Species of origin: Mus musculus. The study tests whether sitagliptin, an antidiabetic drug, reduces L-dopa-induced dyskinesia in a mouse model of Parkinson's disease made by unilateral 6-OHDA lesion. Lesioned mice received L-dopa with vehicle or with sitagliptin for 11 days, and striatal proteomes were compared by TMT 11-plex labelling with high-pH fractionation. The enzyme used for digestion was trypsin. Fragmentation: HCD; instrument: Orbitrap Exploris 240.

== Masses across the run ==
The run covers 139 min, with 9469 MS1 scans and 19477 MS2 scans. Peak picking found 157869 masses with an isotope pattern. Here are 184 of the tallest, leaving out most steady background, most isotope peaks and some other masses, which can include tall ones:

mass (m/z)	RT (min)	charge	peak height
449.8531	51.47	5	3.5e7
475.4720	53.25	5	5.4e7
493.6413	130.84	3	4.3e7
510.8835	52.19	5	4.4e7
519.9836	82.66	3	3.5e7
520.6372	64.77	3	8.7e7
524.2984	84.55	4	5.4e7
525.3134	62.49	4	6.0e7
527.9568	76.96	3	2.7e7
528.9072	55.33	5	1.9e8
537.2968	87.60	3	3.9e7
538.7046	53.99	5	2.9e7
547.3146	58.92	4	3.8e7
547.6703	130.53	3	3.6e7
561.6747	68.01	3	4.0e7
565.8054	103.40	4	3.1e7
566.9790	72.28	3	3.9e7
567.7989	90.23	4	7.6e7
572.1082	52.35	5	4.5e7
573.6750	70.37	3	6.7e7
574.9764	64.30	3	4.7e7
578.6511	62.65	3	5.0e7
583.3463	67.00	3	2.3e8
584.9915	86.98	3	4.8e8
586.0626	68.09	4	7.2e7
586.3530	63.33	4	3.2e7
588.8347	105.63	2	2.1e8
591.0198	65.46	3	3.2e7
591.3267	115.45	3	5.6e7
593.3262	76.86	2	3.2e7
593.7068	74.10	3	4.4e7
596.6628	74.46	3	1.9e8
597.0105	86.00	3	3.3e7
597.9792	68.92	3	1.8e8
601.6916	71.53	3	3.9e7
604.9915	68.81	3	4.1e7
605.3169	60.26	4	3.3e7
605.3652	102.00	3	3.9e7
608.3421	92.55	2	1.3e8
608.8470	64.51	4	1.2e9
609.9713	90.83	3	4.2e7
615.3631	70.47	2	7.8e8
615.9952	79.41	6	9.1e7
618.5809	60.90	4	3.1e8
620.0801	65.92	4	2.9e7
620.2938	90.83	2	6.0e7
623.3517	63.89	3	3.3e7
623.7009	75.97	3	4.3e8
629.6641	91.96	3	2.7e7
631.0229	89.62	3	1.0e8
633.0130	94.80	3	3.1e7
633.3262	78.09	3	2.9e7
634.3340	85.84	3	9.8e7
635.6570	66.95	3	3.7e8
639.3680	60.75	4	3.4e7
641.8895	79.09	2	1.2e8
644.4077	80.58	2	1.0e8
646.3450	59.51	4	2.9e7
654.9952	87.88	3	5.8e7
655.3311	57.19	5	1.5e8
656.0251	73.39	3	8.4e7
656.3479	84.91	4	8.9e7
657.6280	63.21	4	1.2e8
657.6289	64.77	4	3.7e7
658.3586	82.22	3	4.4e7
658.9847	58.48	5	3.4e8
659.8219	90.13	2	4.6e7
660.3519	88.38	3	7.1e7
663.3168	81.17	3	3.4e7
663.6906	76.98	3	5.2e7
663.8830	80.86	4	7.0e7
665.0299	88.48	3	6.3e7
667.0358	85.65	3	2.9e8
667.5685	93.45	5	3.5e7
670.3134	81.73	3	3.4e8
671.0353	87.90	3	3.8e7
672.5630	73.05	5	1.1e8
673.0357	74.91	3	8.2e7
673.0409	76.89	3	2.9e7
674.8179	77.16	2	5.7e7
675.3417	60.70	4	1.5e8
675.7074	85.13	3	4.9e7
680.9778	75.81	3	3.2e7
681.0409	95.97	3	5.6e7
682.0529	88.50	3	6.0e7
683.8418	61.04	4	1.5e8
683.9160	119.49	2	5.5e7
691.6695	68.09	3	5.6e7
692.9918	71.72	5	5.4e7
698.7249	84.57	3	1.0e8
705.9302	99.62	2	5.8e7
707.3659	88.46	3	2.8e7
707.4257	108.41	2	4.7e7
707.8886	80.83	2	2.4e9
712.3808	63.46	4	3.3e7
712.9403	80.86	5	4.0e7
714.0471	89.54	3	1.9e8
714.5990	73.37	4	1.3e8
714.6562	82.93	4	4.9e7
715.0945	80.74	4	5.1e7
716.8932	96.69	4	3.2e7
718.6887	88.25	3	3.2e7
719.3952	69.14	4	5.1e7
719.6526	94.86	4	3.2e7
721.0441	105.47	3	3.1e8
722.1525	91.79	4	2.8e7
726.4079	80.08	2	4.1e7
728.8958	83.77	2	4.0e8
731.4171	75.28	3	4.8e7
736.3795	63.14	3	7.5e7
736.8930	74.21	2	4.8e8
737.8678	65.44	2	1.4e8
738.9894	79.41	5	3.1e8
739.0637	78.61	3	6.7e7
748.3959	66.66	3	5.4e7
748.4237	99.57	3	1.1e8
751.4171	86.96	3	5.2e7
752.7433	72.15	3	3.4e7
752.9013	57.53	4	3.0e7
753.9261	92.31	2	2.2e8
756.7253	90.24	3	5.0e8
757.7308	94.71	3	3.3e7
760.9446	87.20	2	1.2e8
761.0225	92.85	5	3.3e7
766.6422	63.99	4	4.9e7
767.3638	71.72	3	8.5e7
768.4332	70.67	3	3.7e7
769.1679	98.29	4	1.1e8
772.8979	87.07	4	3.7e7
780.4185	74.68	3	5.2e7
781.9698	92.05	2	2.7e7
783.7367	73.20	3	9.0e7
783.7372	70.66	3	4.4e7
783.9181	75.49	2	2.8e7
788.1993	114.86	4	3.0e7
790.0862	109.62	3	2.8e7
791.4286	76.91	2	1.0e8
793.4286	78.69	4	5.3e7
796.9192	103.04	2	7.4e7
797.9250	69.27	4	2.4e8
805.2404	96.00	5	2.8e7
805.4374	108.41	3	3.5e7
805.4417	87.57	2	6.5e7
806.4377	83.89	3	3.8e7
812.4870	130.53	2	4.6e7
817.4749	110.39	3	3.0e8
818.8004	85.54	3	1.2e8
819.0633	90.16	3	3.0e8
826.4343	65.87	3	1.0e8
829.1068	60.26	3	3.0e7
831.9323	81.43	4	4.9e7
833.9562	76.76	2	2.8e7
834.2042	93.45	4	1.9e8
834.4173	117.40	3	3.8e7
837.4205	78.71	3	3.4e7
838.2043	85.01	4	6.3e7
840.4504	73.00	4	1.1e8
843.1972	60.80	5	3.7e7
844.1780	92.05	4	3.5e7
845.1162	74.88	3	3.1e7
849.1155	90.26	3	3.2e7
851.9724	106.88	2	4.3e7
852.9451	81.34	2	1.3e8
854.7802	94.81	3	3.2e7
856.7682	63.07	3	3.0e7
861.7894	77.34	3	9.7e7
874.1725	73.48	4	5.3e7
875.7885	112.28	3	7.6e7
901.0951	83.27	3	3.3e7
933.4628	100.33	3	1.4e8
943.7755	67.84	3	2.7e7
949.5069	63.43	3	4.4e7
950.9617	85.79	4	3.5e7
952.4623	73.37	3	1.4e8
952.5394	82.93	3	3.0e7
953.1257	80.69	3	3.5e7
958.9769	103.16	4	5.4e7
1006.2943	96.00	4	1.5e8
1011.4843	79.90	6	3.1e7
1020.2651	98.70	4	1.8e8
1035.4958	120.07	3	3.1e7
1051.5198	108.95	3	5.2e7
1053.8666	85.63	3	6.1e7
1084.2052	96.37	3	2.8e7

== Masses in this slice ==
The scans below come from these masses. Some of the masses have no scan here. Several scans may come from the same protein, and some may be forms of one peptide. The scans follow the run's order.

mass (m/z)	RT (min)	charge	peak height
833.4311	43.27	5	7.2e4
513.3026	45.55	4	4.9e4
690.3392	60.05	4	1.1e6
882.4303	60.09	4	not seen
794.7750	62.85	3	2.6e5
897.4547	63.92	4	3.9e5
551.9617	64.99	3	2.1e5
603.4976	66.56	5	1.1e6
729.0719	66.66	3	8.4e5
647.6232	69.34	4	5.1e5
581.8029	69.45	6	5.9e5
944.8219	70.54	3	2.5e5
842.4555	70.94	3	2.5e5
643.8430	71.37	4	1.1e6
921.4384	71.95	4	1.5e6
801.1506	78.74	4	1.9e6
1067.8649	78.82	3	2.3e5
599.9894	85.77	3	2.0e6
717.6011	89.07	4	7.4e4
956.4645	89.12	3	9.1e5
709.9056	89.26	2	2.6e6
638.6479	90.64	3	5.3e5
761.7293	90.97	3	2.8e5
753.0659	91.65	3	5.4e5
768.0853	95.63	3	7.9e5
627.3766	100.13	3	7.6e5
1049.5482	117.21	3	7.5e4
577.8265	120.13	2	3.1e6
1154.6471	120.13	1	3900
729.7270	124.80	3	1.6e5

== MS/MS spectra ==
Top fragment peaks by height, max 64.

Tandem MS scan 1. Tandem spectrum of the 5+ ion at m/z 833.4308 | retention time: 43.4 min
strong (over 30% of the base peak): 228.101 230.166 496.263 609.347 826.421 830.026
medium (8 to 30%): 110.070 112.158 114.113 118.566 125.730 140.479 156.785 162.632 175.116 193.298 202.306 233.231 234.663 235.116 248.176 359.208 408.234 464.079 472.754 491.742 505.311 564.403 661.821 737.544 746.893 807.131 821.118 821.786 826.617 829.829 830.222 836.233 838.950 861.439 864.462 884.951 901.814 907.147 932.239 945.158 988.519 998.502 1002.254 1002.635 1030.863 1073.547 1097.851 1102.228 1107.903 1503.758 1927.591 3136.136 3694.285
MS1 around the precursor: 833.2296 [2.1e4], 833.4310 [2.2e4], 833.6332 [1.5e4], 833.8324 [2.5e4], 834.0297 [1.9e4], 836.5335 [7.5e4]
Peak annotations: 110.07 immonium H, 230.17 tag ion, 359.21 b1, 472.75 b6²⁺, 496.26 b2, 505.31 y2, 609.35 b3, 746.89 y9²⁺, 821.12 y17³⁺, 829.83 parent-NH3⁵⁺, 830.03 parent-NH3⁵⁺ 13C, 830.22 parent-NH3⁵⁺ 13C2, 838.95 y11²⁺, 945.16 y20³⁺, 988.52 y14²⁺, 1073.55 b7
ID: [TMT6plex]-EHIPHTEQQDQEGK[TMT6plex]AGLEAIGNQK[TMT6plex]DTDEK[TMT6plex] at M+1
Probability: 0.85
Close rivals: none close
From: SPARC-like protein 1 (Sparcl1, P70663)

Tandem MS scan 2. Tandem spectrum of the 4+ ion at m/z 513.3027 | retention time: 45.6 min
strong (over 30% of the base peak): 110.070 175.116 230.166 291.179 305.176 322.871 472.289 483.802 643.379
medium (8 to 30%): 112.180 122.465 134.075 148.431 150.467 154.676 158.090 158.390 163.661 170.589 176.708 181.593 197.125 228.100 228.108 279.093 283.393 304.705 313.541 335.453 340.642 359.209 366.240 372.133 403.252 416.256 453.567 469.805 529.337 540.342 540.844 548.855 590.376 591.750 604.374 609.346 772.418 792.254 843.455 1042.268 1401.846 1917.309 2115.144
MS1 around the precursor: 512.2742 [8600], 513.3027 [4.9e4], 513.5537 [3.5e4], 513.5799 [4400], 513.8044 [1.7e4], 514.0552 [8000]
Peak annotations: 110.07 immonium H, 158.09 y1-NH3, 175.12 y1, 230.17 tag ion, 305.18 b3²⁺, 322.87 b4³⁺, 359.21 b1, 403.25 b6³⁺, 416.26 y3, 472.29 b2, 483.80 b4²⁺, 529.34 y4, 540.34 b5²⁺, 540.84 b5²⁺ 13C, 604.37 b6²⁺, 609.35 b3, 643.38 y5, 772.42 y6, 843.46 y7
ID: [TMT6plex]-EIHK[TMT6plex]LQAENLQLR
Probability: 0.99
Close rivals: none close
From: ARF GTPase-activating protein GIT1 (Git1, Q68FF6)

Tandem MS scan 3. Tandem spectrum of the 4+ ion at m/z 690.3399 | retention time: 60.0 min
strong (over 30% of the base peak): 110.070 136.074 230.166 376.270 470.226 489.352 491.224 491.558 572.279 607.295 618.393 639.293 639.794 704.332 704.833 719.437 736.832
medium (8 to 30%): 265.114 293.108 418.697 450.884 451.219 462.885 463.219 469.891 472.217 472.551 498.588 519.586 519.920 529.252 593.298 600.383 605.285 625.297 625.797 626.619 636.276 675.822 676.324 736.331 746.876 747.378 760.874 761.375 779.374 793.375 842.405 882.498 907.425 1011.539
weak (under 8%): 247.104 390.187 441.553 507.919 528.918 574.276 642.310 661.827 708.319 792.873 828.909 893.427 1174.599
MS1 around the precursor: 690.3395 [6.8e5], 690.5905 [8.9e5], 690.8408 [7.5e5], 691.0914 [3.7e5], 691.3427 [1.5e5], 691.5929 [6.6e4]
Peak annotations: 110.07 immonium H, 136.07 immonium Y, 230.17 tag ion, 247.10 int(YT-H2O), 265.11 int(YT), 293.11 int(YE), 376.27 y1, 472.22 b11³⁺, 472.55 b11³⁺ 13C, 489.35 y2, 491.22 b12³⁺, 491.56 b12³⁺ 13C, 528.92 b13³⁺, 529.25 b13³⁺ 13C, 572.28 b4-CH4SO, 600.38 y3-H2O, 618.39 y3, 636.28 b4, 639.29 b10²⁺, 639.79 b10²⁺ 13C, 719.44 y4, 736.33 b12²⁺, 736.83 b12²⁺ 13C, 792.87 b13²⁺, 793.38 b13²⁺ 13C, 882.50 y5, 1011.54 y6, 1174.60 y7
ID: [TMT6plex]-M[Oxidation]SGN[Deamidated]GRELGEHGLYEYTELK[TMT6plex]
Probability: 0.95
Close rivals: none close
From: Aldehyde dehydrogenase 1A1 (Aldh1a1, P24549) (or a close relative)

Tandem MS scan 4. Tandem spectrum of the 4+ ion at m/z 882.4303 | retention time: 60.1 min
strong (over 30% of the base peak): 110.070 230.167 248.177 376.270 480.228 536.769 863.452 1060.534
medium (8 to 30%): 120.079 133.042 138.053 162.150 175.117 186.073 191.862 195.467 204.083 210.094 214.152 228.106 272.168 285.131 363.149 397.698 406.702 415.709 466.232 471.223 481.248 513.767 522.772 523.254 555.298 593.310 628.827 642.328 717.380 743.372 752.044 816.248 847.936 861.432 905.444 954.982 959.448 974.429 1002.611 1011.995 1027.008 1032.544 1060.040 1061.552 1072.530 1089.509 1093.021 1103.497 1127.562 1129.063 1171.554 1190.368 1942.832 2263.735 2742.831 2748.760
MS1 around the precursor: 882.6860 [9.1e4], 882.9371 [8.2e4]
Peak annotations: 110.07 immonium H, 230.17 tag ion, 376.27 y1, 406.70 b6-H2O²⁺, 415.71 b6²⁺, 471.22 b7-H2O²⁺, 480.23 b7²⁺, 536.77 b8²⁺, 555.30 b3, 593.31 b9²⁺, 628.83 b10²⁺, 642.33 b4, 847.94 y11²⁺, 863.45 y6, 905.44 y12²⁺, 954.98 y13²⁺, 959.45 b7, 1027.01 y15²⁺, 1072.53 b8, 1089.51 y8-H2O, 1171.55 y18²⁺
ID: [TMT6plex]-STHSSTELLASMGSVDETK[TMT6plex]EN[Deamidated]GSVEDK[TMT6plex]
Probability: 0.90
Close rivals: none close
From: BTB/POZ domain-containing protein 8 (Btbd8, D3YUB6)

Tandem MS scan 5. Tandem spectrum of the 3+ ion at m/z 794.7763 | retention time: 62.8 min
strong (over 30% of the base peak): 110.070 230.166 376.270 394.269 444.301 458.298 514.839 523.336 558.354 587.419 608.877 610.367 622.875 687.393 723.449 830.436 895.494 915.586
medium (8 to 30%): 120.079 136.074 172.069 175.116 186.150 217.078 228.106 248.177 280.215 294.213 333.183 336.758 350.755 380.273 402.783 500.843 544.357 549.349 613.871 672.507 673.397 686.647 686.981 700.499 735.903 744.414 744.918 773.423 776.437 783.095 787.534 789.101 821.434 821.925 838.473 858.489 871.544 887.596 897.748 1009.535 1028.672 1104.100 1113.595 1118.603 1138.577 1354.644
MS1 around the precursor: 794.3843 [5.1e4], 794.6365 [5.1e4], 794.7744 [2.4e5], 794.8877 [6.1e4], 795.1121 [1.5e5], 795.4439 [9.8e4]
Peak annotations: 120.08 immonium F, 172.07 int(NG), 217.08 int(SE), 230.17 tag ion, 294.21 b1²⁺, 350.76 b2²⁺, 376.27 y1, 394.27 b3²⁺, 458.30 b4²⁺, 514.84 b5²⁺, 523.34 y2, 549.35 b6-H2O²⁺, 558.35 b6²⁺, 587.42 b1, 610.37 y3, 613.87 b7-H2O²⁺, 622.88 b7²⁺, 672.51 a2, 687.39 b8²⁺, 700.50 b2, 723.45 y4, 735.90 b9-NH3²⁺, 744.41 b9²⁺, 744.92 b9²⁺ 13C, 787.53 b3, 789.10 parent-NH3³⁺, 821.43 b11-H2O²⁺, 821.93 b11-NH3²⁺, 830.44 b11²⁺, 838.47 y5, 887.60 a4, 895.49 y6, 915.59 b4, 1009.54 y7, 1028.67 b5, 1138.58 y8, 1354.64 y10
ID: [TMT6plex]-K[TMT6plex]ISQLSEENGDLSFK[TMT6plex]
Probability: 0.99
Close rivals: none close
From: Nuclear mitotic apparatus protein 1 (Numa1, E9Q7G0)

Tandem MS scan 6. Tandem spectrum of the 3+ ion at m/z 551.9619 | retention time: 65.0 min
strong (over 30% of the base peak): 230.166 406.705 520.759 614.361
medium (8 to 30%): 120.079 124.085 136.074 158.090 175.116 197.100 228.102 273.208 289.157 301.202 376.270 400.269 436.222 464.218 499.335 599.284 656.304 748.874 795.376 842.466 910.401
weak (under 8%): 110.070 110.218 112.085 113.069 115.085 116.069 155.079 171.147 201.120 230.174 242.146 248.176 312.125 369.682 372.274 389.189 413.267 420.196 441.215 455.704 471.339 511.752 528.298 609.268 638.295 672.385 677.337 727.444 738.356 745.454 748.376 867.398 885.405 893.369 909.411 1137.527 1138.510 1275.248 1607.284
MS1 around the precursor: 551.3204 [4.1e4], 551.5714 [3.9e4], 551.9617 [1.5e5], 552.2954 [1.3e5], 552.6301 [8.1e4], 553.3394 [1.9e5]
Peak annotations: 112.09 immonium R-NH3, 120.08 immonium F, 136.07 immonium Y, 158.09 y1-NH3, 175.12 y1, 230.17 tag ion, 273.21 a1, 289.16 y3, 301.20 b1, 369.68 y6-NH3²⁺, 372.27 a2, 400.27 b2, 406.71 y7²⁺, 436.22 y4, 455.70 y8-NH3²⁺, 464.22 y8²⁺, 471.34 a3, 499.34 b3, 520.76 y9²⁺, 528.30 b8²⁺, 599.28 y5, 614.36 b4, 677.34 y12²⁺, 727.44 b5, 738.36 y6-NH3, 795.38 y7-NH3, 842.47 b6, 910.40 y8-NH3, 1137.53 y10-H2O, 1138.51 y10-NH3
ID: [TMT6plex]-AVVDLN[Deamidated]GRYFGGR
Probability: 0.99
Close rivals: none close
From: Splicing factor 45 (Rbm17, Q8JZX4)

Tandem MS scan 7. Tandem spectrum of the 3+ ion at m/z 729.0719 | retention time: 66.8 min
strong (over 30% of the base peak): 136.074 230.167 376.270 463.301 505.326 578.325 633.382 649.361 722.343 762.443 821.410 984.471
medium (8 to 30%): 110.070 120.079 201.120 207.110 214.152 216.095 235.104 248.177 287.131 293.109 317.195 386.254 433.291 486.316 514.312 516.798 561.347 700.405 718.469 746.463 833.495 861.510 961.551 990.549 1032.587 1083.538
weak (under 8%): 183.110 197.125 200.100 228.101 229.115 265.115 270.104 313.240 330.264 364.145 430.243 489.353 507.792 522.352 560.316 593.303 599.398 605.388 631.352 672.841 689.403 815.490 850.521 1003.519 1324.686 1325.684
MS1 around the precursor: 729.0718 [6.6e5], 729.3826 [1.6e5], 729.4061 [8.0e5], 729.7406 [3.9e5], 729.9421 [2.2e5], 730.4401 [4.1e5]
Peak annotations: 120.08 immonium F, 136.07 immonium Y, 183.11 int(IS-H2O), 200.10 int(QA), 201.12 int(IS), 207.11 int(AY-CO), 216.10 int(SQ), 229.12 int(EV), 230.17 tag ion, 235.10 int(AY), 265.12 int(YE-CO), 287.13 int(SQA), 293.11 int(YE), 317.20 b3²⁺, 364.15 int(AYE), 376.27 y1, 463.30 y2, 486.32 int(K[TMT6plex]Q), 505.33 b2, 507.79 b7-H2O²⁺, 516.80 b7²⁺, 560.32 y3-H2O, 578.33 y3, 599.40 int(K[TMT6plex]QI), 605.39 a3, 631.35 y4-H2O, 633.38 b3, 649.36 y4, 718.47 a4, 746.46 b4, 762.44 y5, 815.49 b5-H2O, 833.50 b5, 861.51 y6, 961.55 b6, 990.55 y7, 1032.59 b7, 1324.69 b9, 1325.68 b9 13C
ID: FK[TMT6plex]QISQAYEVLADSK[TMT6plex]
Probability: 0.99
Close rivals: none close
From: DnaJ homolog subfamily A member 1 (Dnaja1, P63037)

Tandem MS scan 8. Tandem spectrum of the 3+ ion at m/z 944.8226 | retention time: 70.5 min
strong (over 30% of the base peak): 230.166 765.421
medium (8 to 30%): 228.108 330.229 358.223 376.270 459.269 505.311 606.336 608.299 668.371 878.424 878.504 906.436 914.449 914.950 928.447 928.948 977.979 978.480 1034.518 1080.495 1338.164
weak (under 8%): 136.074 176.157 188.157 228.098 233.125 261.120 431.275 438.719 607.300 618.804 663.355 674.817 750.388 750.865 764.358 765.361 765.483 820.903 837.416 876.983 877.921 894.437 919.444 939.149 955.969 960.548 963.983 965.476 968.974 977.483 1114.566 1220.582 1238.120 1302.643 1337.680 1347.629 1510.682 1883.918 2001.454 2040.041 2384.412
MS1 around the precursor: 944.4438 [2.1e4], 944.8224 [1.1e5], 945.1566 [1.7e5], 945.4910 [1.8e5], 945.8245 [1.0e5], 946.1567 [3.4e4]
Peak annotations: 136.07 immonium Y, 230.17 tag ion, 233.13 int(PY-CO), 261.12 int(PY), 330.23 a1, 358.22 b1, 376.27 y1, 431.28 a2, 459.27 b2, 505.31 y2, 606.34 b3, 618.80 b10²⁺, 663.36 b4, 668.37 y3, 750.39 b5, 764.36 b12²⁺, 765.42 y4, 820.90 b13²⁺, 837.42 b6, 876.98 y12²⁺, 877.92 b14²⁺, 878.42 b14²⁺ 13C, 878.50 y5, 894.44 b7, 919.44 b15-H2O²⁺, 928.45 b15²⁺, 928.95 b15²⁺ 13C, 939.15 parent-NH3³⁺, 960.55 y6-NH3, 965.48 b8, 968.97 b16-H2O²⁺, 977.98 b16²⁺, 978.48 b16²⁺ 13C, 1034.52 b17²⁺, 1080.50 b9, 1220.58 b20-NH3²⁺, 1238.12 y20²⁺, 1347.63 b11-NH3, 1510.68 b12-NH3
ID: [TMT6plex]-QTFGSSGADRQYLNTVIPYEK[TMT6plex]
Probability: 0.99
Close rivals: none close
From: Fasciculation and elongation protein zeta-1 (Fez1, Q8K0X8)

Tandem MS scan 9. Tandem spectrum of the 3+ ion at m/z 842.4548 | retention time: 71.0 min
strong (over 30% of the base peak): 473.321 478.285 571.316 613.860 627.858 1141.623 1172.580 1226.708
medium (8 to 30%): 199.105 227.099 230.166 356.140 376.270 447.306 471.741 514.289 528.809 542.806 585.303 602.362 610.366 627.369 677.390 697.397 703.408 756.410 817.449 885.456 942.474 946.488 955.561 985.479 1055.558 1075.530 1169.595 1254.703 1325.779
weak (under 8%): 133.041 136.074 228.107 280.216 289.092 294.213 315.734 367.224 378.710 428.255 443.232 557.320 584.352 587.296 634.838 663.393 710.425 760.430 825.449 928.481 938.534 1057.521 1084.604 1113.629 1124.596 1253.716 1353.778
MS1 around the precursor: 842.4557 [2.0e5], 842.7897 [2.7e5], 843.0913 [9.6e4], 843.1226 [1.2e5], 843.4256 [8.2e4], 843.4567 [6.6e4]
Peak annotations: 199.11 int(PE-CO), 227.10 int(PE), 230.17 tag ion, 356.14 int(PEE), 376.27 y1, 473.32 y2, 478.29 b6²⁺, 542.81 b7²⁺, 571.32 b8²⁺, 584.35 y3-H2O, 602.36 y3, 627.86 b9²⁺, 677.39 b10²⁺, 703.41 y4, 710.43 b4-NH3, 760.43 y5, 817.45 y6, 928.48 y7-H2O, 938.53 b6-NH3, 946.49 y7, 955.56 b6, 1057.52 y8-H2O, 1075.53 y8, 1084.60 b7, 1113.63 a8, 1124.60 b8-NH3, 1141.62 b8, 1172.58 y9, 1226.71 a9, 1254.70 b9, 1325.78 a10, 1353.78 b10
ID: [TMT6plex]-VRELIDEGIVPEEGGTEPK[TMT6plex]
Probability: 0.99
Close rivals: none close
From: Zinc finger C3HC-type protein 1 (Zc3hc1, Q80YV2)

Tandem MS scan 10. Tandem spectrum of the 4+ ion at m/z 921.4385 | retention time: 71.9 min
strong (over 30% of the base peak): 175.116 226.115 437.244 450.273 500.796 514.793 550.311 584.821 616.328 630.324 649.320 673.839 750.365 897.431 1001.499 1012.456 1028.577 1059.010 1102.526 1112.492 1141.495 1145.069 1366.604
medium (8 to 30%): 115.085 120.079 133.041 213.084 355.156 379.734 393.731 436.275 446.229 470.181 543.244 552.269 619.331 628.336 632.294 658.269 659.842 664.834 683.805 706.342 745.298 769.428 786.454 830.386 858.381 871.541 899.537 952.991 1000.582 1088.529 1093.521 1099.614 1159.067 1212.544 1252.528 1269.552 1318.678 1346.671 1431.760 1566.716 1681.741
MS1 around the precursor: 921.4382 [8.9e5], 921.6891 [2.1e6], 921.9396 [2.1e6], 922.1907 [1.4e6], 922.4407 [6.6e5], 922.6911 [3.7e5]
Peak annotations: 120.08 immonium F, 133.04 immonium C(cam), 175.12 y1, 213.08 int(PD), 226.12 int(PQ), 355.16 int(PQE), 393.73 b5²⁺, 437.24 y3, 450.27 b6²⁺, 470.18 int(PQED), 514.79 b7²⁺, 543.24 int(PSSRN[Deamidated]), 550.31 b8²⁺, 552.27 y4, 630.32 b9²⁺, 632.29 y5-NH3, 649.32 y5, 658.27 int(PSSRN[Deamidated]D), 664.83 b10-H2O²⁺, 673.84 b10²⁺, 683.81 y11²⁺, 706.34 b17³⁺, 750.37 y6, 769.43 b5-NH3, 786.45 b5, 871.54 a6, 897.43 y7, 899.54 b6, 1000.58 a7, 1001.50 b16²⁺, 1012.46 y8, 1028.58 b7, 1059.01 b17²⁺, 1093.52 b18-H2O²⁺, 1099.61 b8, 1102.53 b18²⁺, 1112.49 y19²⁺, 1141.50 y9, 1159.07 b19²⁺, 1212.54 y21²⁺, 1252.53 y10-NH3, 1269.55 y10, 1318.68 a10, 1346.67 b10, 1366.60 y11, 1566.72 y13, 1681.74 y14
ID: [TMT6plex]-RVETALEAC[Carbamidomethyl]SLPSSRN[Deamidated]DSIPQEDFTPDVYR
Probability: 0.70
Close rivals: [TMT6plex]-RVETALEAC[Carbamidomethyl]SLPSSR[Deamidated]NDSIPQEDFTPDVYR (confidence 0.25)
The peaks do not settle the modification site.
From: 1-phosphatidylinositol 4,5-bisphosphate phosphodiesterase beta-1 (Plcb1, Q9Z1B3)

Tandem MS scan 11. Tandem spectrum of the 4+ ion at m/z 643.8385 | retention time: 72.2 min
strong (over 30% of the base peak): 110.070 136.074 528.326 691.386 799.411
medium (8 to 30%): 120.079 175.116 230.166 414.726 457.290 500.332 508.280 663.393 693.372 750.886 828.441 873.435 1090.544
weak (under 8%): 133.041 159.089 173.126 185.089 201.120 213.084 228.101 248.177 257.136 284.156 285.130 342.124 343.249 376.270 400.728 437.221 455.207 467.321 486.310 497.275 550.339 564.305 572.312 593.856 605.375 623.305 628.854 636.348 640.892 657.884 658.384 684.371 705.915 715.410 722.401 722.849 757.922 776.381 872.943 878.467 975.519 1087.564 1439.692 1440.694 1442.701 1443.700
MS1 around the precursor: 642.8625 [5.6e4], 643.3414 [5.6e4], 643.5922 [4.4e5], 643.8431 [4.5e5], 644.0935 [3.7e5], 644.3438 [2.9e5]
Peak annotations: 110.07 immonium H, 120.08 immonium F, 136.07 immonium Y, 175.12 y1, 185.09 int(PD-CO), 213.08 int(PD), 230.17 tag ion, 257.14 int(HF-CO), 285.13 int(HF), 342.12 int(PDE), 343.25 b1, 414.73 b5²⁺, 455.21 int(PDEL), 457.29 b2, 500.33 a3, 508.28 y4, 528.33 b3, 572.31 y7²⁺, 623.31 y5, 628.85 y8²⁺, 636.35 int(YK[TMT6plex]D), 663.39 a4, 684.37 y9-H2O²⁺, 691.39 b4, 693.37 y9²⁺, 750.89 y10²⁺, 799.41 y11²⁺, 828.44 b5, 872.94 y12²⁺, 975.52 int(PDELYK[TMT6plex])
ID: [TMT6plex]-INAYHFPDELYK[TMT6plex]DGYIR
Probability: 0.99
Close rivals: none close
From: Ufm1-specific protease 2 (Ufsp2, Q99K23)

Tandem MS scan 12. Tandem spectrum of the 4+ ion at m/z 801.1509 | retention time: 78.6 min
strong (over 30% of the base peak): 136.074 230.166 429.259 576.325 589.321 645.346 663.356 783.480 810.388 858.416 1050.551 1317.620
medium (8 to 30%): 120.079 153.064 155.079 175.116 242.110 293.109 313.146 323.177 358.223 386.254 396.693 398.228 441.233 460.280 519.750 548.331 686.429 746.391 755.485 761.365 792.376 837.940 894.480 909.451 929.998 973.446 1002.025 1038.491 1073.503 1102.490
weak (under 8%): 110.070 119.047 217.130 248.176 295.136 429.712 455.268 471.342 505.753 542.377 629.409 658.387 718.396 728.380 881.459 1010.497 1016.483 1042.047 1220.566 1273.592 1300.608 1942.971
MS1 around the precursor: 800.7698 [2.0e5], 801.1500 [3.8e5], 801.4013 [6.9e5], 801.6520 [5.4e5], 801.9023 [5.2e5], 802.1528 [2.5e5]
Peak annotations: 120.08 immonium F, 136.07 immonium Y, 155.08 int(PG), 175.12 y1, 230.17 tag ion, 242.11 int(PGS), 293.11 int(YE), 313.15 int(PGSA), 358.22 b1, 429.26 b2, 429.71 y8²⁺, 460.28 y4, 471.34 int(LK[TMT6plex]), 542.38 int(ALK[TMT6plex]), 548.33 a3, 576.33 b3, 589.32 y5, 629.41 int(SALK[TMT6plex]), 645.35 b4-H2O, 663.36 b4, 746.39 b5-CH4SO, 761.37 y7, 783.48 int(PGSALK[TMT6plex]), 792.38 b5-H2O, 810.39 b5, 837.94 y14²⁺, 858.42 y8, 894.48 y15²⁺, 909.45 b6-CH4SO, 930.00 y16²⁺, 973.45 b6, 1002.03 y18²⁺, 1016.48 y10, 1038.49 b7-CH4SO, 1042.05 y19-NH3²⁺, 1050.55 y19²⁺, 1073.50 y11, 1102.49 b7, 1220.57 y12, 1317.62 y13
ID: [TMT6plex]-QAFSM[Oxidation]YEPGSALK[TMT6plex]PFGGTPGDELATR
Probability: 0.99
Close rivals: none close
From: ARF GTPase-activating protein GIT1 (Git1, Q68FF6)

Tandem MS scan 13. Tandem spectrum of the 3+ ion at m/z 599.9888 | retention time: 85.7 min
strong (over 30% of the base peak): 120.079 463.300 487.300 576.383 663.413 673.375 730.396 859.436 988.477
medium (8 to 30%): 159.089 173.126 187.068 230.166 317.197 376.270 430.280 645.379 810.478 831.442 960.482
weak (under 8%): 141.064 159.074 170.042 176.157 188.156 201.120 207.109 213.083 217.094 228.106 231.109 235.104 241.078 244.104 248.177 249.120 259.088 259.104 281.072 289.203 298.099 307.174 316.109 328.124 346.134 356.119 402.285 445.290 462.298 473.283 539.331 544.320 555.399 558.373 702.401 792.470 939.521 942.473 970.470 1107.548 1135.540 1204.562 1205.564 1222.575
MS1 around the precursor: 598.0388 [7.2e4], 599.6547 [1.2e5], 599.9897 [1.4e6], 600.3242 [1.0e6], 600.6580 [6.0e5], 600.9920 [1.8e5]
Peak annotations: 120.08 immonium F, 159.07 int(GE-CO), 159.09 immonium W, 173.13 int(SL-CO), 187.07 int(GE), 201.12 int(SL), 207.11 int(FS-CO), 217.09 int(FS-H2O), 230.17 tag ion, 235.10 int(FS), 241.08 int(EE-H2O), 244.10 int(GW), 259.09 int(EE), 289.20 a1, 298.10 int(GEE-H2O), 316.11 int(GEE), 317.20 b1, 376.27 y1, 402.29 a2, 430.28 b2, 445.29 y2-H2O, 463.30 y2, 487.30 b3, 558.37 y3-H2O, 576.38 y3, 645.38 a4, 663.41 y4, 673.38 b4, 702.40 a5, 730.40 b5, 792.47 y5-H2O, 810.48 y5, 831.44 a6, 859.44 b6, 939.52 y6, 960.48 a7, 970.47 b7-H2O, 988.48 b7, 1107.55 a8, 1135.54 b8, 1204.56 b9-H2O, 1205.56 b9-H2O 13C, 1222.58 b9
ID: [TMT6plex]-SIGWGEEFSLSK[TMT6plex]
Probability: 0.99
Close rivals: none close
From: Protein archease (Zbtb8os, B2KGA7)

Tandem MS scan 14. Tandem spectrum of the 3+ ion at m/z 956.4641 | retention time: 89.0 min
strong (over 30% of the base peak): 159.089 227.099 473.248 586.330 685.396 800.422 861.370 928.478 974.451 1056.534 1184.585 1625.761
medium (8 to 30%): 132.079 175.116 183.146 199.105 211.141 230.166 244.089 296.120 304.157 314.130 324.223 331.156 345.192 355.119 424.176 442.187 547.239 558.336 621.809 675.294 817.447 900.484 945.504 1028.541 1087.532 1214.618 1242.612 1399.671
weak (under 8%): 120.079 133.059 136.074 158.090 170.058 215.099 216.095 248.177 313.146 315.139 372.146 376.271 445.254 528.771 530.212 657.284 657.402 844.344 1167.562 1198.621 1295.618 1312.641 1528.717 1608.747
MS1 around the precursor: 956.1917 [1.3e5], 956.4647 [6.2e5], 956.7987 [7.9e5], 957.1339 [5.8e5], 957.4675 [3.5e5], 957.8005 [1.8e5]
Peak annotations: 158.09 y1-NH3, 159.09 immonium W, 175.12 y1, 183.15 int(PI-CO), 199.11 int(PE-CO), 211.14 int(PI), 215.10 int(VD), 216.10 int(SQ), 227.10 int(PE), 230.17 tag ion, 244.09 int(DQ), 296.12 int(PES-H2O), 304.16 y2, 313.15 int(SQP), 314.13 int(PES), 315.14 int(QW), 324.22 int(PII), 345.19 b1, 372.15 int(DQQ), 442.19 int(PESQ), 445.25 a2, 473.25 b2, 530.21 y4-NH3, 547.24 y4, 558.34 a3, 586.33 b3, 657.28 y5-H2O, 657.40 a4, 675.29 y5, 685.40 b4, 800.42 b5, 844.34 y6-NH3, 861.37 y6, 900.48 a6, 928.48 b6, 974.45 y7, 1028.54 a7, 1056.53 b7, 1087.53 y8, 1167.56 y9-NH3, 1184.59 y9, 1214.62 a8, 1242.61 b8, 1295.62 y10-NH3, 1312.64 y10, 1399.67 y11, 1528.72 y12, 1608.75 y13-NH3, 1625.76 y13
ID: [TMT6plex]-DQIVDQQWPESQPIIWQNEER
Probability: 0.99
Close rivals: none close
From: Leucine-rich repeat and calponin homology domain-containing protein 2 (Lrch2, Q3UMG5)

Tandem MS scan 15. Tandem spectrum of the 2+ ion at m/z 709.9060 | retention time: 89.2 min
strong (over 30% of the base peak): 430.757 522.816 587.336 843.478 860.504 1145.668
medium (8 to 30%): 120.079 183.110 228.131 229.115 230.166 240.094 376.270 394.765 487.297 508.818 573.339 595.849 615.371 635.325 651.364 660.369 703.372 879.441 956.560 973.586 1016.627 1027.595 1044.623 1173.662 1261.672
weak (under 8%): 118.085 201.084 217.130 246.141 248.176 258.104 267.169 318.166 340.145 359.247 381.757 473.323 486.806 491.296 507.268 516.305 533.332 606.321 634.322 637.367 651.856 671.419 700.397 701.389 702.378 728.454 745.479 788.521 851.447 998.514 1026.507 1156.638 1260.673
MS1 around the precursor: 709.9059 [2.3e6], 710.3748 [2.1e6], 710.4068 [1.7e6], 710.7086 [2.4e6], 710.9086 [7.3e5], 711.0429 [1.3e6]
Peak annotations: 118.09 y1, 120.08 immonium F, 201.08 int(AE), 228.13 y2-H2O, 229.12 y2-NH3, 230.17 tag ion, 240.09 int(EQ-H2O), 246.14 y2, 258.10 int(EQ), 430.76 b5²⁺, 487.30 b6²⁺, 516.31 b2-NH3, 522.82 b7²⁺, 533.33 b2, 587.34 b8²⁺, 615.37 b3-NH3, 651.36 b9²⁺, 701.39 parent-NH3²⁺, 728.45 b4-NH3, 745.48 b4, 843.48 b5-NH3, 860.50 b5, 956.56 b6-NH3, 973.59 b6, 1016.63 a7, 1027.60 b7-NH3, 1044.62 b7, 1145.67 a8, 1156.64 b8-NH3, 1173.66 b8
ID: [TMT6plex]-FRVLDLAEQV
Probability: 0.99
Close rivals: none close
From: Splicing factor 45 (Rbm17, Q8JZX4)

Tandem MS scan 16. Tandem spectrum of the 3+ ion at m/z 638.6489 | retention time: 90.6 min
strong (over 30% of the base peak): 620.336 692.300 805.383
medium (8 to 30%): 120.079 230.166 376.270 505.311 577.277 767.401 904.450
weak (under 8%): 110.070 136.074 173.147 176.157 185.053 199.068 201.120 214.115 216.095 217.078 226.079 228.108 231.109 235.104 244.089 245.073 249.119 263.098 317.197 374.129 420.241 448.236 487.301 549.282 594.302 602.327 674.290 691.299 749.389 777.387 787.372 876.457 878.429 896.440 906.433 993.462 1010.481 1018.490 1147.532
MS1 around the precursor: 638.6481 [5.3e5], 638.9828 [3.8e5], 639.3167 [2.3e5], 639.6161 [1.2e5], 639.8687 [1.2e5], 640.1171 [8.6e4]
Peak annotations: 120.08 immonium F, 214.12 int(VN), 216.10 int(NE-CO), 217.08 int(ED-CO), 226.08 int(NE-H2O), 230.17 tag ion, 235.10 int(FD-CO), 244.09 int(NE), 245.07 int(ED), 263.10 int(FD), 317.20 b1, 376.27 y1, 420.24 a2, 448.24 b2, 487.30 y2-H2O, 505.31 y2, 549.28 a3, 577.28 b3, 602.33 y3-H2O, 620.34 y3, 674.29 b4-H2O, 692.30 b4, 749.39 y4-H2O, 767.40 y4, 777.39 a5, 787.37 b5-H2O, 805.38 b5, 876.46 a6, 878.43 y5-H2O, 896.44 y5, 904.45 b6, 993.46 y6-NH3, 1010.48 y6, 1018.49 b7, 1147.53 b8
ID: [TMT6plex]-SMEDLVNEFDEK[TMT6plex]
Probability: 0.99
Close rivals: none close
From: Fasciculation and elongation protein zeta-1 (Fez1, Q8K0X8)

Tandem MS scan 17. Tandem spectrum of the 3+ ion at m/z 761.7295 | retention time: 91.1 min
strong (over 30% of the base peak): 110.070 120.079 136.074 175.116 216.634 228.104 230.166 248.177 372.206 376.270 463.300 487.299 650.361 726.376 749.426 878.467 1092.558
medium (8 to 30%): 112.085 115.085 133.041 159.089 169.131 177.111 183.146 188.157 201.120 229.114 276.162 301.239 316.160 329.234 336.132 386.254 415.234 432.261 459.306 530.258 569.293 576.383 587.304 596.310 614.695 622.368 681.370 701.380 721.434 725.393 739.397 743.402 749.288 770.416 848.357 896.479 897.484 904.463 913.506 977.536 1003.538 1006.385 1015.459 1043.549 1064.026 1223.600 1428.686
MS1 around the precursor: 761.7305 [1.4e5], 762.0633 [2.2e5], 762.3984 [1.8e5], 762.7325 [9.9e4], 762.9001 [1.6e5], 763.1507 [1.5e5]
Peak annotations: 112.09 immonium R-NH3, 120.08 immonium F, 136.07 immonium Y, 175.12 y1, 201.12 int(VE-CO), 216.63 y3²⁺, 229.11 int(VE), 230.17 tag ion, 301.24 a1, 329.23 b1, 336.13 int(MFG), 372.21 y6²⁺, 386.25 b2, 415.23 y3-NH3, 432.26 y3, 459.31 a3, 487.30 b3, 530.26 y4-NH3, 569.29 int(PVDTR), 587.30 y10-H2O²⁺, 596.31 y10²⁺, 622.37 a4, 650.36 b4, 721.43 a5, 725.39 y6-H2O, 726.38 y6-NH3, 743.40 y6, 749.43 b5, 878.47 b6, 896.48 y8-NH3, 897.48 y8-NH3 13C, 913.51 y8, 977.54 b7, 1043.55 y9-NH3, 1092.56 b8, 1223.60 b9
ID: [TMT6plex]-VGTYVEVDMFGLPVDTRR
Probability: 0.99
Close rivals: none close
From: 1-phosphatidylinositol 4,5-bisphosphate phosphodiesterase beta-1 (Plcb1, Q9Z1B3)

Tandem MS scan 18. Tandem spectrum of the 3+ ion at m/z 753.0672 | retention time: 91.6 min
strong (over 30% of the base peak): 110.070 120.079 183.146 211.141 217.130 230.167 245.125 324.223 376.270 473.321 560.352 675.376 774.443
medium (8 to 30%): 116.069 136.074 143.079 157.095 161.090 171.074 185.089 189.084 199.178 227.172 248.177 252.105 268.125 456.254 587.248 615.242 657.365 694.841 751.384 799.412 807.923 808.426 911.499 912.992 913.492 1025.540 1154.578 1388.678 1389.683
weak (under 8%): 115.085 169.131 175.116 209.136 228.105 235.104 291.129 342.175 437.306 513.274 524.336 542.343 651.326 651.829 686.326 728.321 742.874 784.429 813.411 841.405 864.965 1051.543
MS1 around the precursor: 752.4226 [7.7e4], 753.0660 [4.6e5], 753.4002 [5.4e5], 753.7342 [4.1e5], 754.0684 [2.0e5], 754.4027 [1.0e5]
Peak annotations: 110.07 immonium H, 120.08 immonium F, 157.10 int(SP-CO), 161.09 a2, 171.07 b2-H2O, 183.15 int(PI-CO), 185.09 int(SP), 189.08 b2, 199.18 int(IL-CO), 211.14 int(PI), 217.13 int(PF-CO), 227.17 int(IL), 230.17 tag ion, 235.10 int(SF), 245.13 int(PF), 252.11 int(NH), 268.13 b3-H2O, 324.22 int(PIL), 342.18 int(PFP), 376.27 y1, 437.31 int(PILL), 456.25 y6²⁺, 473.32 y2, 513.27 y7²⁺, 524.34 int(PILLS), 542.34 y3-H2O, 560.35 y3, 651.33 y9²⁺, 651.83 y9²⁺ 13C, 657.37 y4-H2O, 675.38 y4, 686.33 y10-NH3²⁺, 694.84 y10²⁺, 742.87 y11-NH3²⁺, 751.38 y11²⁺, 774.44 y5, 799.41 y12-NH3²⁺, 807.92 y12²⁺, 808.43 y12²⁺ 13C, 911.50 y6, 912.99 y14²⁺, 913.49 y14²⁺ 13C, 1025.54 y7, 1154.58 y8, 1388.68 y10, 1389.68 y10 13C
ID: TSPFPILLSFENHVDSPK[TMT6plex]
Probability: 0.99
Close rivals: none close
From: 1-phosphatidylinositol 4,5-bisphosphate phosphodiesterase beta-1 (Plcb1, Q9Z1B3)

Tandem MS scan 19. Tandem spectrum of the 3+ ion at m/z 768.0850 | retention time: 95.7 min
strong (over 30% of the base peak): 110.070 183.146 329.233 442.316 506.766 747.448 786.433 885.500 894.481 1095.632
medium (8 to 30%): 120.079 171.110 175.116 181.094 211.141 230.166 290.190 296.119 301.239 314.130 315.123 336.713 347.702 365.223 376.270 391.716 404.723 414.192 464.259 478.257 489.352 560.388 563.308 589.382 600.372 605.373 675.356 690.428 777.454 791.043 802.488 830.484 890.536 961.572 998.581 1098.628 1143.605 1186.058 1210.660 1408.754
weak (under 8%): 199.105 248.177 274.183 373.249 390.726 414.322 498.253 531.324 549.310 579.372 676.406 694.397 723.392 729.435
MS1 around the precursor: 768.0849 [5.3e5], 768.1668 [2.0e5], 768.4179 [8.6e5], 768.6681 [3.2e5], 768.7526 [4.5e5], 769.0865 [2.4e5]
Peak annotations: 120.08 immonium F, 171.11 int(PT-CO), 175.12 y1, 181.09 int(PT-H2O), 183.15 int(PL-CO), 199.11 int(PT), 211.14 int(PL), 230.17 tag ion, 274.18 y2, 296.12 int(PTD-H2O), 301.24 a1, 314.13 int(PTD), 315.12 int(GEQ), 329.23 b1, 373.25 y3, 414.19 int(VGEQ), 414.32 a2, 442.32 b2, 589.38 b3, 600.37 y5, 690.43 b4, 729.44 b5-H2O, 747.45 b5, 786.43 y7, 830.48 b6-CH4SO, 885.50 y8, 894.48 b6, 998.58 y9, 1095.63 y10, 1143.61 b9-CH4SO, 1210.66 y11, 1408.75 y13
ID: [TMT6plex]-VIFTGM[Oxidation]PTDPLVGEQVVVR
Probability: 0.99
Close rivals: none close
From: Myotubularin-related protein 5 (Sbf1, Q6ZPE2)

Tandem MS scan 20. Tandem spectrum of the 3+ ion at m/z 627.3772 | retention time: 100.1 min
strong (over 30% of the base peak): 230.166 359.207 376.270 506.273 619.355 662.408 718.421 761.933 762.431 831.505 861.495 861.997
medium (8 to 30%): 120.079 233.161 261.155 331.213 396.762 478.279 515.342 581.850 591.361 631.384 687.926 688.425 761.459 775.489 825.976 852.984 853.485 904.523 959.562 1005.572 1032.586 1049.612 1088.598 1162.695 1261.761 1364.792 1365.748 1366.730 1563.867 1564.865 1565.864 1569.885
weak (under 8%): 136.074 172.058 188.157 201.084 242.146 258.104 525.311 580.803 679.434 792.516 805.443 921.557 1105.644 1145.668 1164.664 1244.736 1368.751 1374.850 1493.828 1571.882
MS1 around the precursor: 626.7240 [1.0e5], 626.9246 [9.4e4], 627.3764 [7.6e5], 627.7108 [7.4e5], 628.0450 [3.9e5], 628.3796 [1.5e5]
Peak annotations: 120.08 immonium F, 230.17 tag ion, 233.16 int(FL-CO), 242.15 int(LQ), 258.10 int(QE), 261.16 int(FL), 331.21 a1, 359.21 b1, 376.27 y1, 396.76 y4²⁺, 478.28 a2, 506.27 b2, 515.34 y2-NH3, 525.31 y6²⁺, 581.85 y7²⁺, 591.36 a3, 619.36 b3, 631.38 y8²⁺, 662.41 y3-NH3, 679.43 y3, 687.93 y9²⁺, 688.43 y9²⁺ 13C, 718.42 b4, 761.46 y10²⁺, 775.49 y4-NH3, 792.52 y4, 831.51 b5, 904.52 y5-NH3, 921.56 y5, 959.56 b6, 1032.59 y6-NH3, 1049.61 y6, 1088.60 b7, 1145.67 y7-NH3, 1162.70 y7, 1244.74 y8-NH3, 1261.76 y8, 1374.85 y9
ID: [TMT6plex]-EFLVLQEIFRK[TMT6plex]
Probability: 0.99
Close rivals: none close
From: Calcium uptake protein 3, mitochondrial (Micu3, Q9CTY5)

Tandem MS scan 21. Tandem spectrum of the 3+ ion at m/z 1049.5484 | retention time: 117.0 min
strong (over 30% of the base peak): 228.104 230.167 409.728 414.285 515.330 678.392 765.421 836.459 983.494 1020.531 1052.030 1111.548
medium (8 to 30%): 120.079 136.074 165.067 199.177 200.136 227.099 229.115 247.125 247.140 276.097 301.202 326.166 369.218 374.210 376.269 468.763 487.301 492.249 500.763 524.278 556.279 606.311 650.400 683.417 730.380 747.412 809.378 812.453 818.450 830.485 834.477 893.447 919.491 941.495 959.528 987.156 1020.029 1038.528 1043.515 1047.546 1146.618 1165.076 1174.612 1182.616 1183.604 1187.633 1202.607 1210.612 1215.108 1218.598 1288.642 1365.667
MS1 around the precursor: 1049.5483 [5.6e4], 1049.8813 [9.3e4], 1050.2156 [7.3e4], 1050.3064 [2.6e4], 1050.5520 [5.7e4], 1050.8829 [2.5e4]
Peak annotations: 120.08 immonium F, 136.07 immonium Y, 227.10 int(PE), 229.12 y2-H2O, 230.17 tag ion, 247.13 y2, 247.14 int(VF), 276.10 int(M[Oxidation]Q), 301.20 b1, 326.17 int(PEV), 414.29 b2, 487.30 int(EK[TMT6plex]), 515.33 b3, 650.40 a4, 678.39 b4, 683.42 int(K[TMT6plex]PEV), 730.38 int(NEEK[TMT6plex]), 747.41 b5-H2O, 765.42 b5, 818.45 b6-H2O, 836.46 b6, 919.49 b7-CH4SO, 983.49 b7, 1043.52 b14-NH3²⁺, 1047.55 b8-CH4SO, 1052.03 b14²⁺, 1111.55 b8, 1146.62 b9-CH4SO, 1165.08 b16²⁺, 1182.62 a9, 1210.61 b9
ID: [TMT6plex]-AITYSAM[Oxidation]QVYNEEK[TMT6plex]PEVFVIIDI
Probability: 0.99
Close rivals: none close
From: Protein archease (Zbtb8os, B2KGA7)

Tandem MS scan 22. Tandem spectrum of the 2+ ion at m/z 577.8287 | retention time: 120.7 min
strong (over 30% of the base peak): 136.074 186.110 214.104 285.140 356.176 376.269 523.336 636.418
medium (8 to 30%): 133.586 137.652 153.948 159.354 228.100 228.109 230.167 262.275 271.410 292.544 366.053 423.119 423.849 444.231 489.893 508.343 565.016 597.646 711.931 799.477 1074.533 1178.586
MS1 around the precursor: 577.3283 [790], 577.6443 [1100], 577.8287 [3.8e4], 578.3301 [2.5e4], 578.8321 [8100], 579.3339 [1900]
Peak annotations: 285.14 b2, 376.27 y1, 636.42 y3
ID: [Acetyl]-LEFSFLK[TMT6plex]
Probability: 0.90
Close rivals: none close
From: Phosphatidylinositol glycan anchor biosynthesis, class B (Pigb, Q8BSC4)

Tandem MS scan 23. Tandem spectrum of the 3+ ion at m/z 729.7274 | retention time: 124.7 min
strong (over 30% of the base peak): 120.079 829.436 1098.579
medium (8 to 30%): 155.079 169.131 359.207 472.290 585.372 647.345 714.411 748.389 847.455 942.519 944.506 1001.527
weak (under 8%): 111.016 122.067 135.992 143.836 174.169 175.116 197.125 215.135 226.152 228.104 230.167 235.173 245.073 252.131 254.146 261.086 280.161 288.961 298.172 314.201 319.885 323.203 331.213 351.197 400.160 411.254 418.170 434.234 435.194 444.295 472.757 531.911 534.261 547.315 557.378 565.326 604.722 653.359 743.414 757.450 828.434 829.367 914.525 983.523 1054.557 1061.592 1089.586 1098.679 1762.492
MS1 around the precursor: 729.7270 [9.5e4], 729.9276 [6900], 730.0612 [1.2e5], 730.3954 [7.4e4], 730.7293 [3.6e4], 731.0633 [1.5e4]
Peak annotations: 120.08 immonium F, 155.08 int(PG), 169.13 int(PV-CO), 175.12 y1, 197.13 int(PV), 215.14 int(TL), 230.17 tag ion, 245.07 int(ED), 252.13 int(PGP), 254.15 int(GPV), 261.09 int(ME), 280.16 int(PVT-H2O), 298.17 int(PVT), 314.20 int(VTL), 331.21 a1, 351.20 int(PGPV), 359.21 b1, 411.25 int(PVTL), 418.17 y3-NH3, 435.19 y3, 444.30 a2, 472.29 b2, 472.76 y8²⁺, 534.26 y4, 557.38 a3, 565.33 int(PGPVTL), 585.37 b3, 647.35 y5, 714.41 b4, 748.39 y6, 829.44 b5, 847.46 y7, 914.53 a6, 942.52 b6, 944.51 y8, 983.52 y9-H2O, 1001.53 y9, 1061.59 a7, 1089.59 b7, 1098.58 y10
ID: [TMT6plex]-ELLEDLFPGPVTLVMER
Probability: 0.99
Close rivals: none close
From: Threonylcarbamoyl-AMP synthase (Yrdc, Q3U5F4)

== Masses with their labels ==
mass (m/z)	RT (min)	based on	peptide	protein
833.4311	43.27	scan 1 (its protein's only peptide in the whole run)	[TMT6plex]-EHIPHTEQQDQEGK[TMT6plex]AGLEAIGNQK[TMT6plex]DTDEK[TMT6plex] at M+1	Sparcl1 (rests on one peptide)
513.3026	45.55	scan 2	[TMT6plex]-EIHK[TMT6plex]LQAENLQLR	Git1
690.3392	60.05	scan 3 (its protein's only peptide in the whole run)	[TMT6plex]-M[Oxidation]SGN[Deamidated]GRELGEHGLYEYTELK[TMT6plex]	Aldh1a1 (or a close relative) (rests on one peptide)
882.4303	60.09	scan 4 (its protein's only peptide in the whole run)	[TMT6plex]-STHSSTELLASMGSVDETK[TMT6plex]EN[Deamidated]GSVEDK[TMT6plex]	Btbd8 (rests on one peptide)
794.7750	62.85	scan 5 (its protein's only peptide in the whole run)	[TMT6plex]-K[TMT6plex]ISQLSEENGDLSFK[TMT6plex]	Numa1 (rests on one peptide)
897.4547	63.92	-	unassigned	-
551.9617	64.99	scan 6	[TMT6plex]-AVVDLN[Deamidated]GRYFGGR	Rbm17
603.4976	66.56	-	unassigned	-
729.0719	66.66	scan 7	FK[TMT6plex]QISQAYEVLADSK[TMT6plex]	Dnaja1
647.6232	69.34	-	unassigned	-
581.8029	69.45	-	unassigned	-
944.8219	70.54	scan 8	[TMT6plex]-QTFGSSGADRQYLNTVIPYEK[TMT6plex]	Fez1
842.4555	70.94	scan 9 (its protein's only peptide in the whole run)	[TMT6plex]-VRELIDEGIVPEEGGTEPK[TMT6plex]	Zc3hc1 (rests on one peptide)
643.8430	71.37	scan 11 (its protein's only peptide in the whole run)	[TMT6plex]-INAYHFPDELYK[TMT6plex]DGYIR	Ufsp2 (rests on one peptide)
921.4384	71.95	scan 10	[TMT6plex]-RVETALEAC[Carbamidomethyl]SLPSSRN[Deamidated]DSIPQEDFTPDVYR (site uncertain)	Plcb1
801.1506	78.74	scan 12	[TMT6plex]-QAFSM[Oxidation]YEPGSALK[TMT6plex]PFGGTPGDELATR	Git1
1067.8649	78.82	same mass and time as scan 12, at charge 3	[TMT6plex]-QAFSM[Oxidation]YEPGSALK[TMT6plex]PFGGTPGDELATR	Git1
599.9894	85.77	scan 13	[TMT6plex]-SIGWGEEFSLSK[TMT6plex]	Zbtb8os
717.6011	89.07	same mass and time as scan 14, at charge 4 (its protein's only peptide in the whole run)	[TMT6plex]-DQIVDQQWPESQPIIWQNEER	Lrch2 (rests on one peptide)
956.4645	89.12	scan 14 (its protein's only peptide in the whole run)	[TMT6plex]-DQIVDQQWPESQPIIWQNEER	Lrch2 (rests on one peptide)
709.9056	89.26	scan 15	[TMT6plex]-FRVLDLAEQV	Rbm17
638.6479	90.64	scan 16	[TMT6plex]-SMEDLVNEFDEK[TMT6plex]	Fez1
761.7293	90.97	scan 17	[TMT6plex]-VGTYVEVDMFGLPVDTRR	Plcb1
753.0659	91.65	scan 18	TSPFPILLSFENHVDSPK[TMT6plex]	Plcb1
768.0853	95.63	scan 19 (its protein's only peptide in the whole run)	[TMT6plex]-VIFTGM[Oxidation]PTDPLVGEQVVVR	Sbf1 (rests on one peptide)
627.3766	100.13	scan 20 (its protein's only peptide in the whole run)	[TMT6plex]-EFLVLQEIFRK[TMT6plex]	Micu3 (rests on one peptide)
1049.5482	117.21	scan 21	[TMT6plex]-AITYSAM[Oxidation]QVYNEEK[TMT6plex]PEVFVIIDI	Zbtb8os
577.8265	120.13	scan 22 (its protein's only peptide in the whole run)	[Acetyl]-LEFSFLK[TMT6plex]	Pigb (rests on one peptide)
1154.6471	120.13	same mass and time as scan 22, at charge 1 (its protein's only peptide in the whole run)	[Acetyl]-LEFSFLK[TMT6plex]	Pigb (rests on one peptide)
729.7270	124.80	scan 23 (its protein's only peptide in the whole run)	[TMT6plex]-ELLEDLFPGPVTLVMER	Yrdc (rests on one peptide)

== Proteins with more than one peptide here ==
- Scans 2 and 12: 2 peptides of ARF GTPase-activating protein GIT1 (Git1, Q68FF6). These scans cover residues 469-481 and 514-539 of its 770 residues.
- Scans 6 and 15: 2 peptides of Splicing factor 45 (Rbm17, Q8JZX4). These scans cover residues 372-384 and 396-405 of its 405 residues.
- Scans 8 and 16: 2 peptides of Fasciculation and elongation protein zeta-1 (Fez1, Q8K0X8). These scans cover residues 58-69 and 330-350 of its 392 residues.
- Scans 10, 17 and 18: 3 peptides of 1-phosphatidylinositol 4,5-bisphosphate phosphodiesterase beta-1 (Plcb1, Q9Z1B3). These scans cover residues 184-213, 402-419 and 693-710 of its 1216 residues.
- Scans 13 and 21: 2 peptides of Protein archease (Zbtb8os, B2KGA7). These scans cover residues 125-136 and 145-167 of its 167 residues.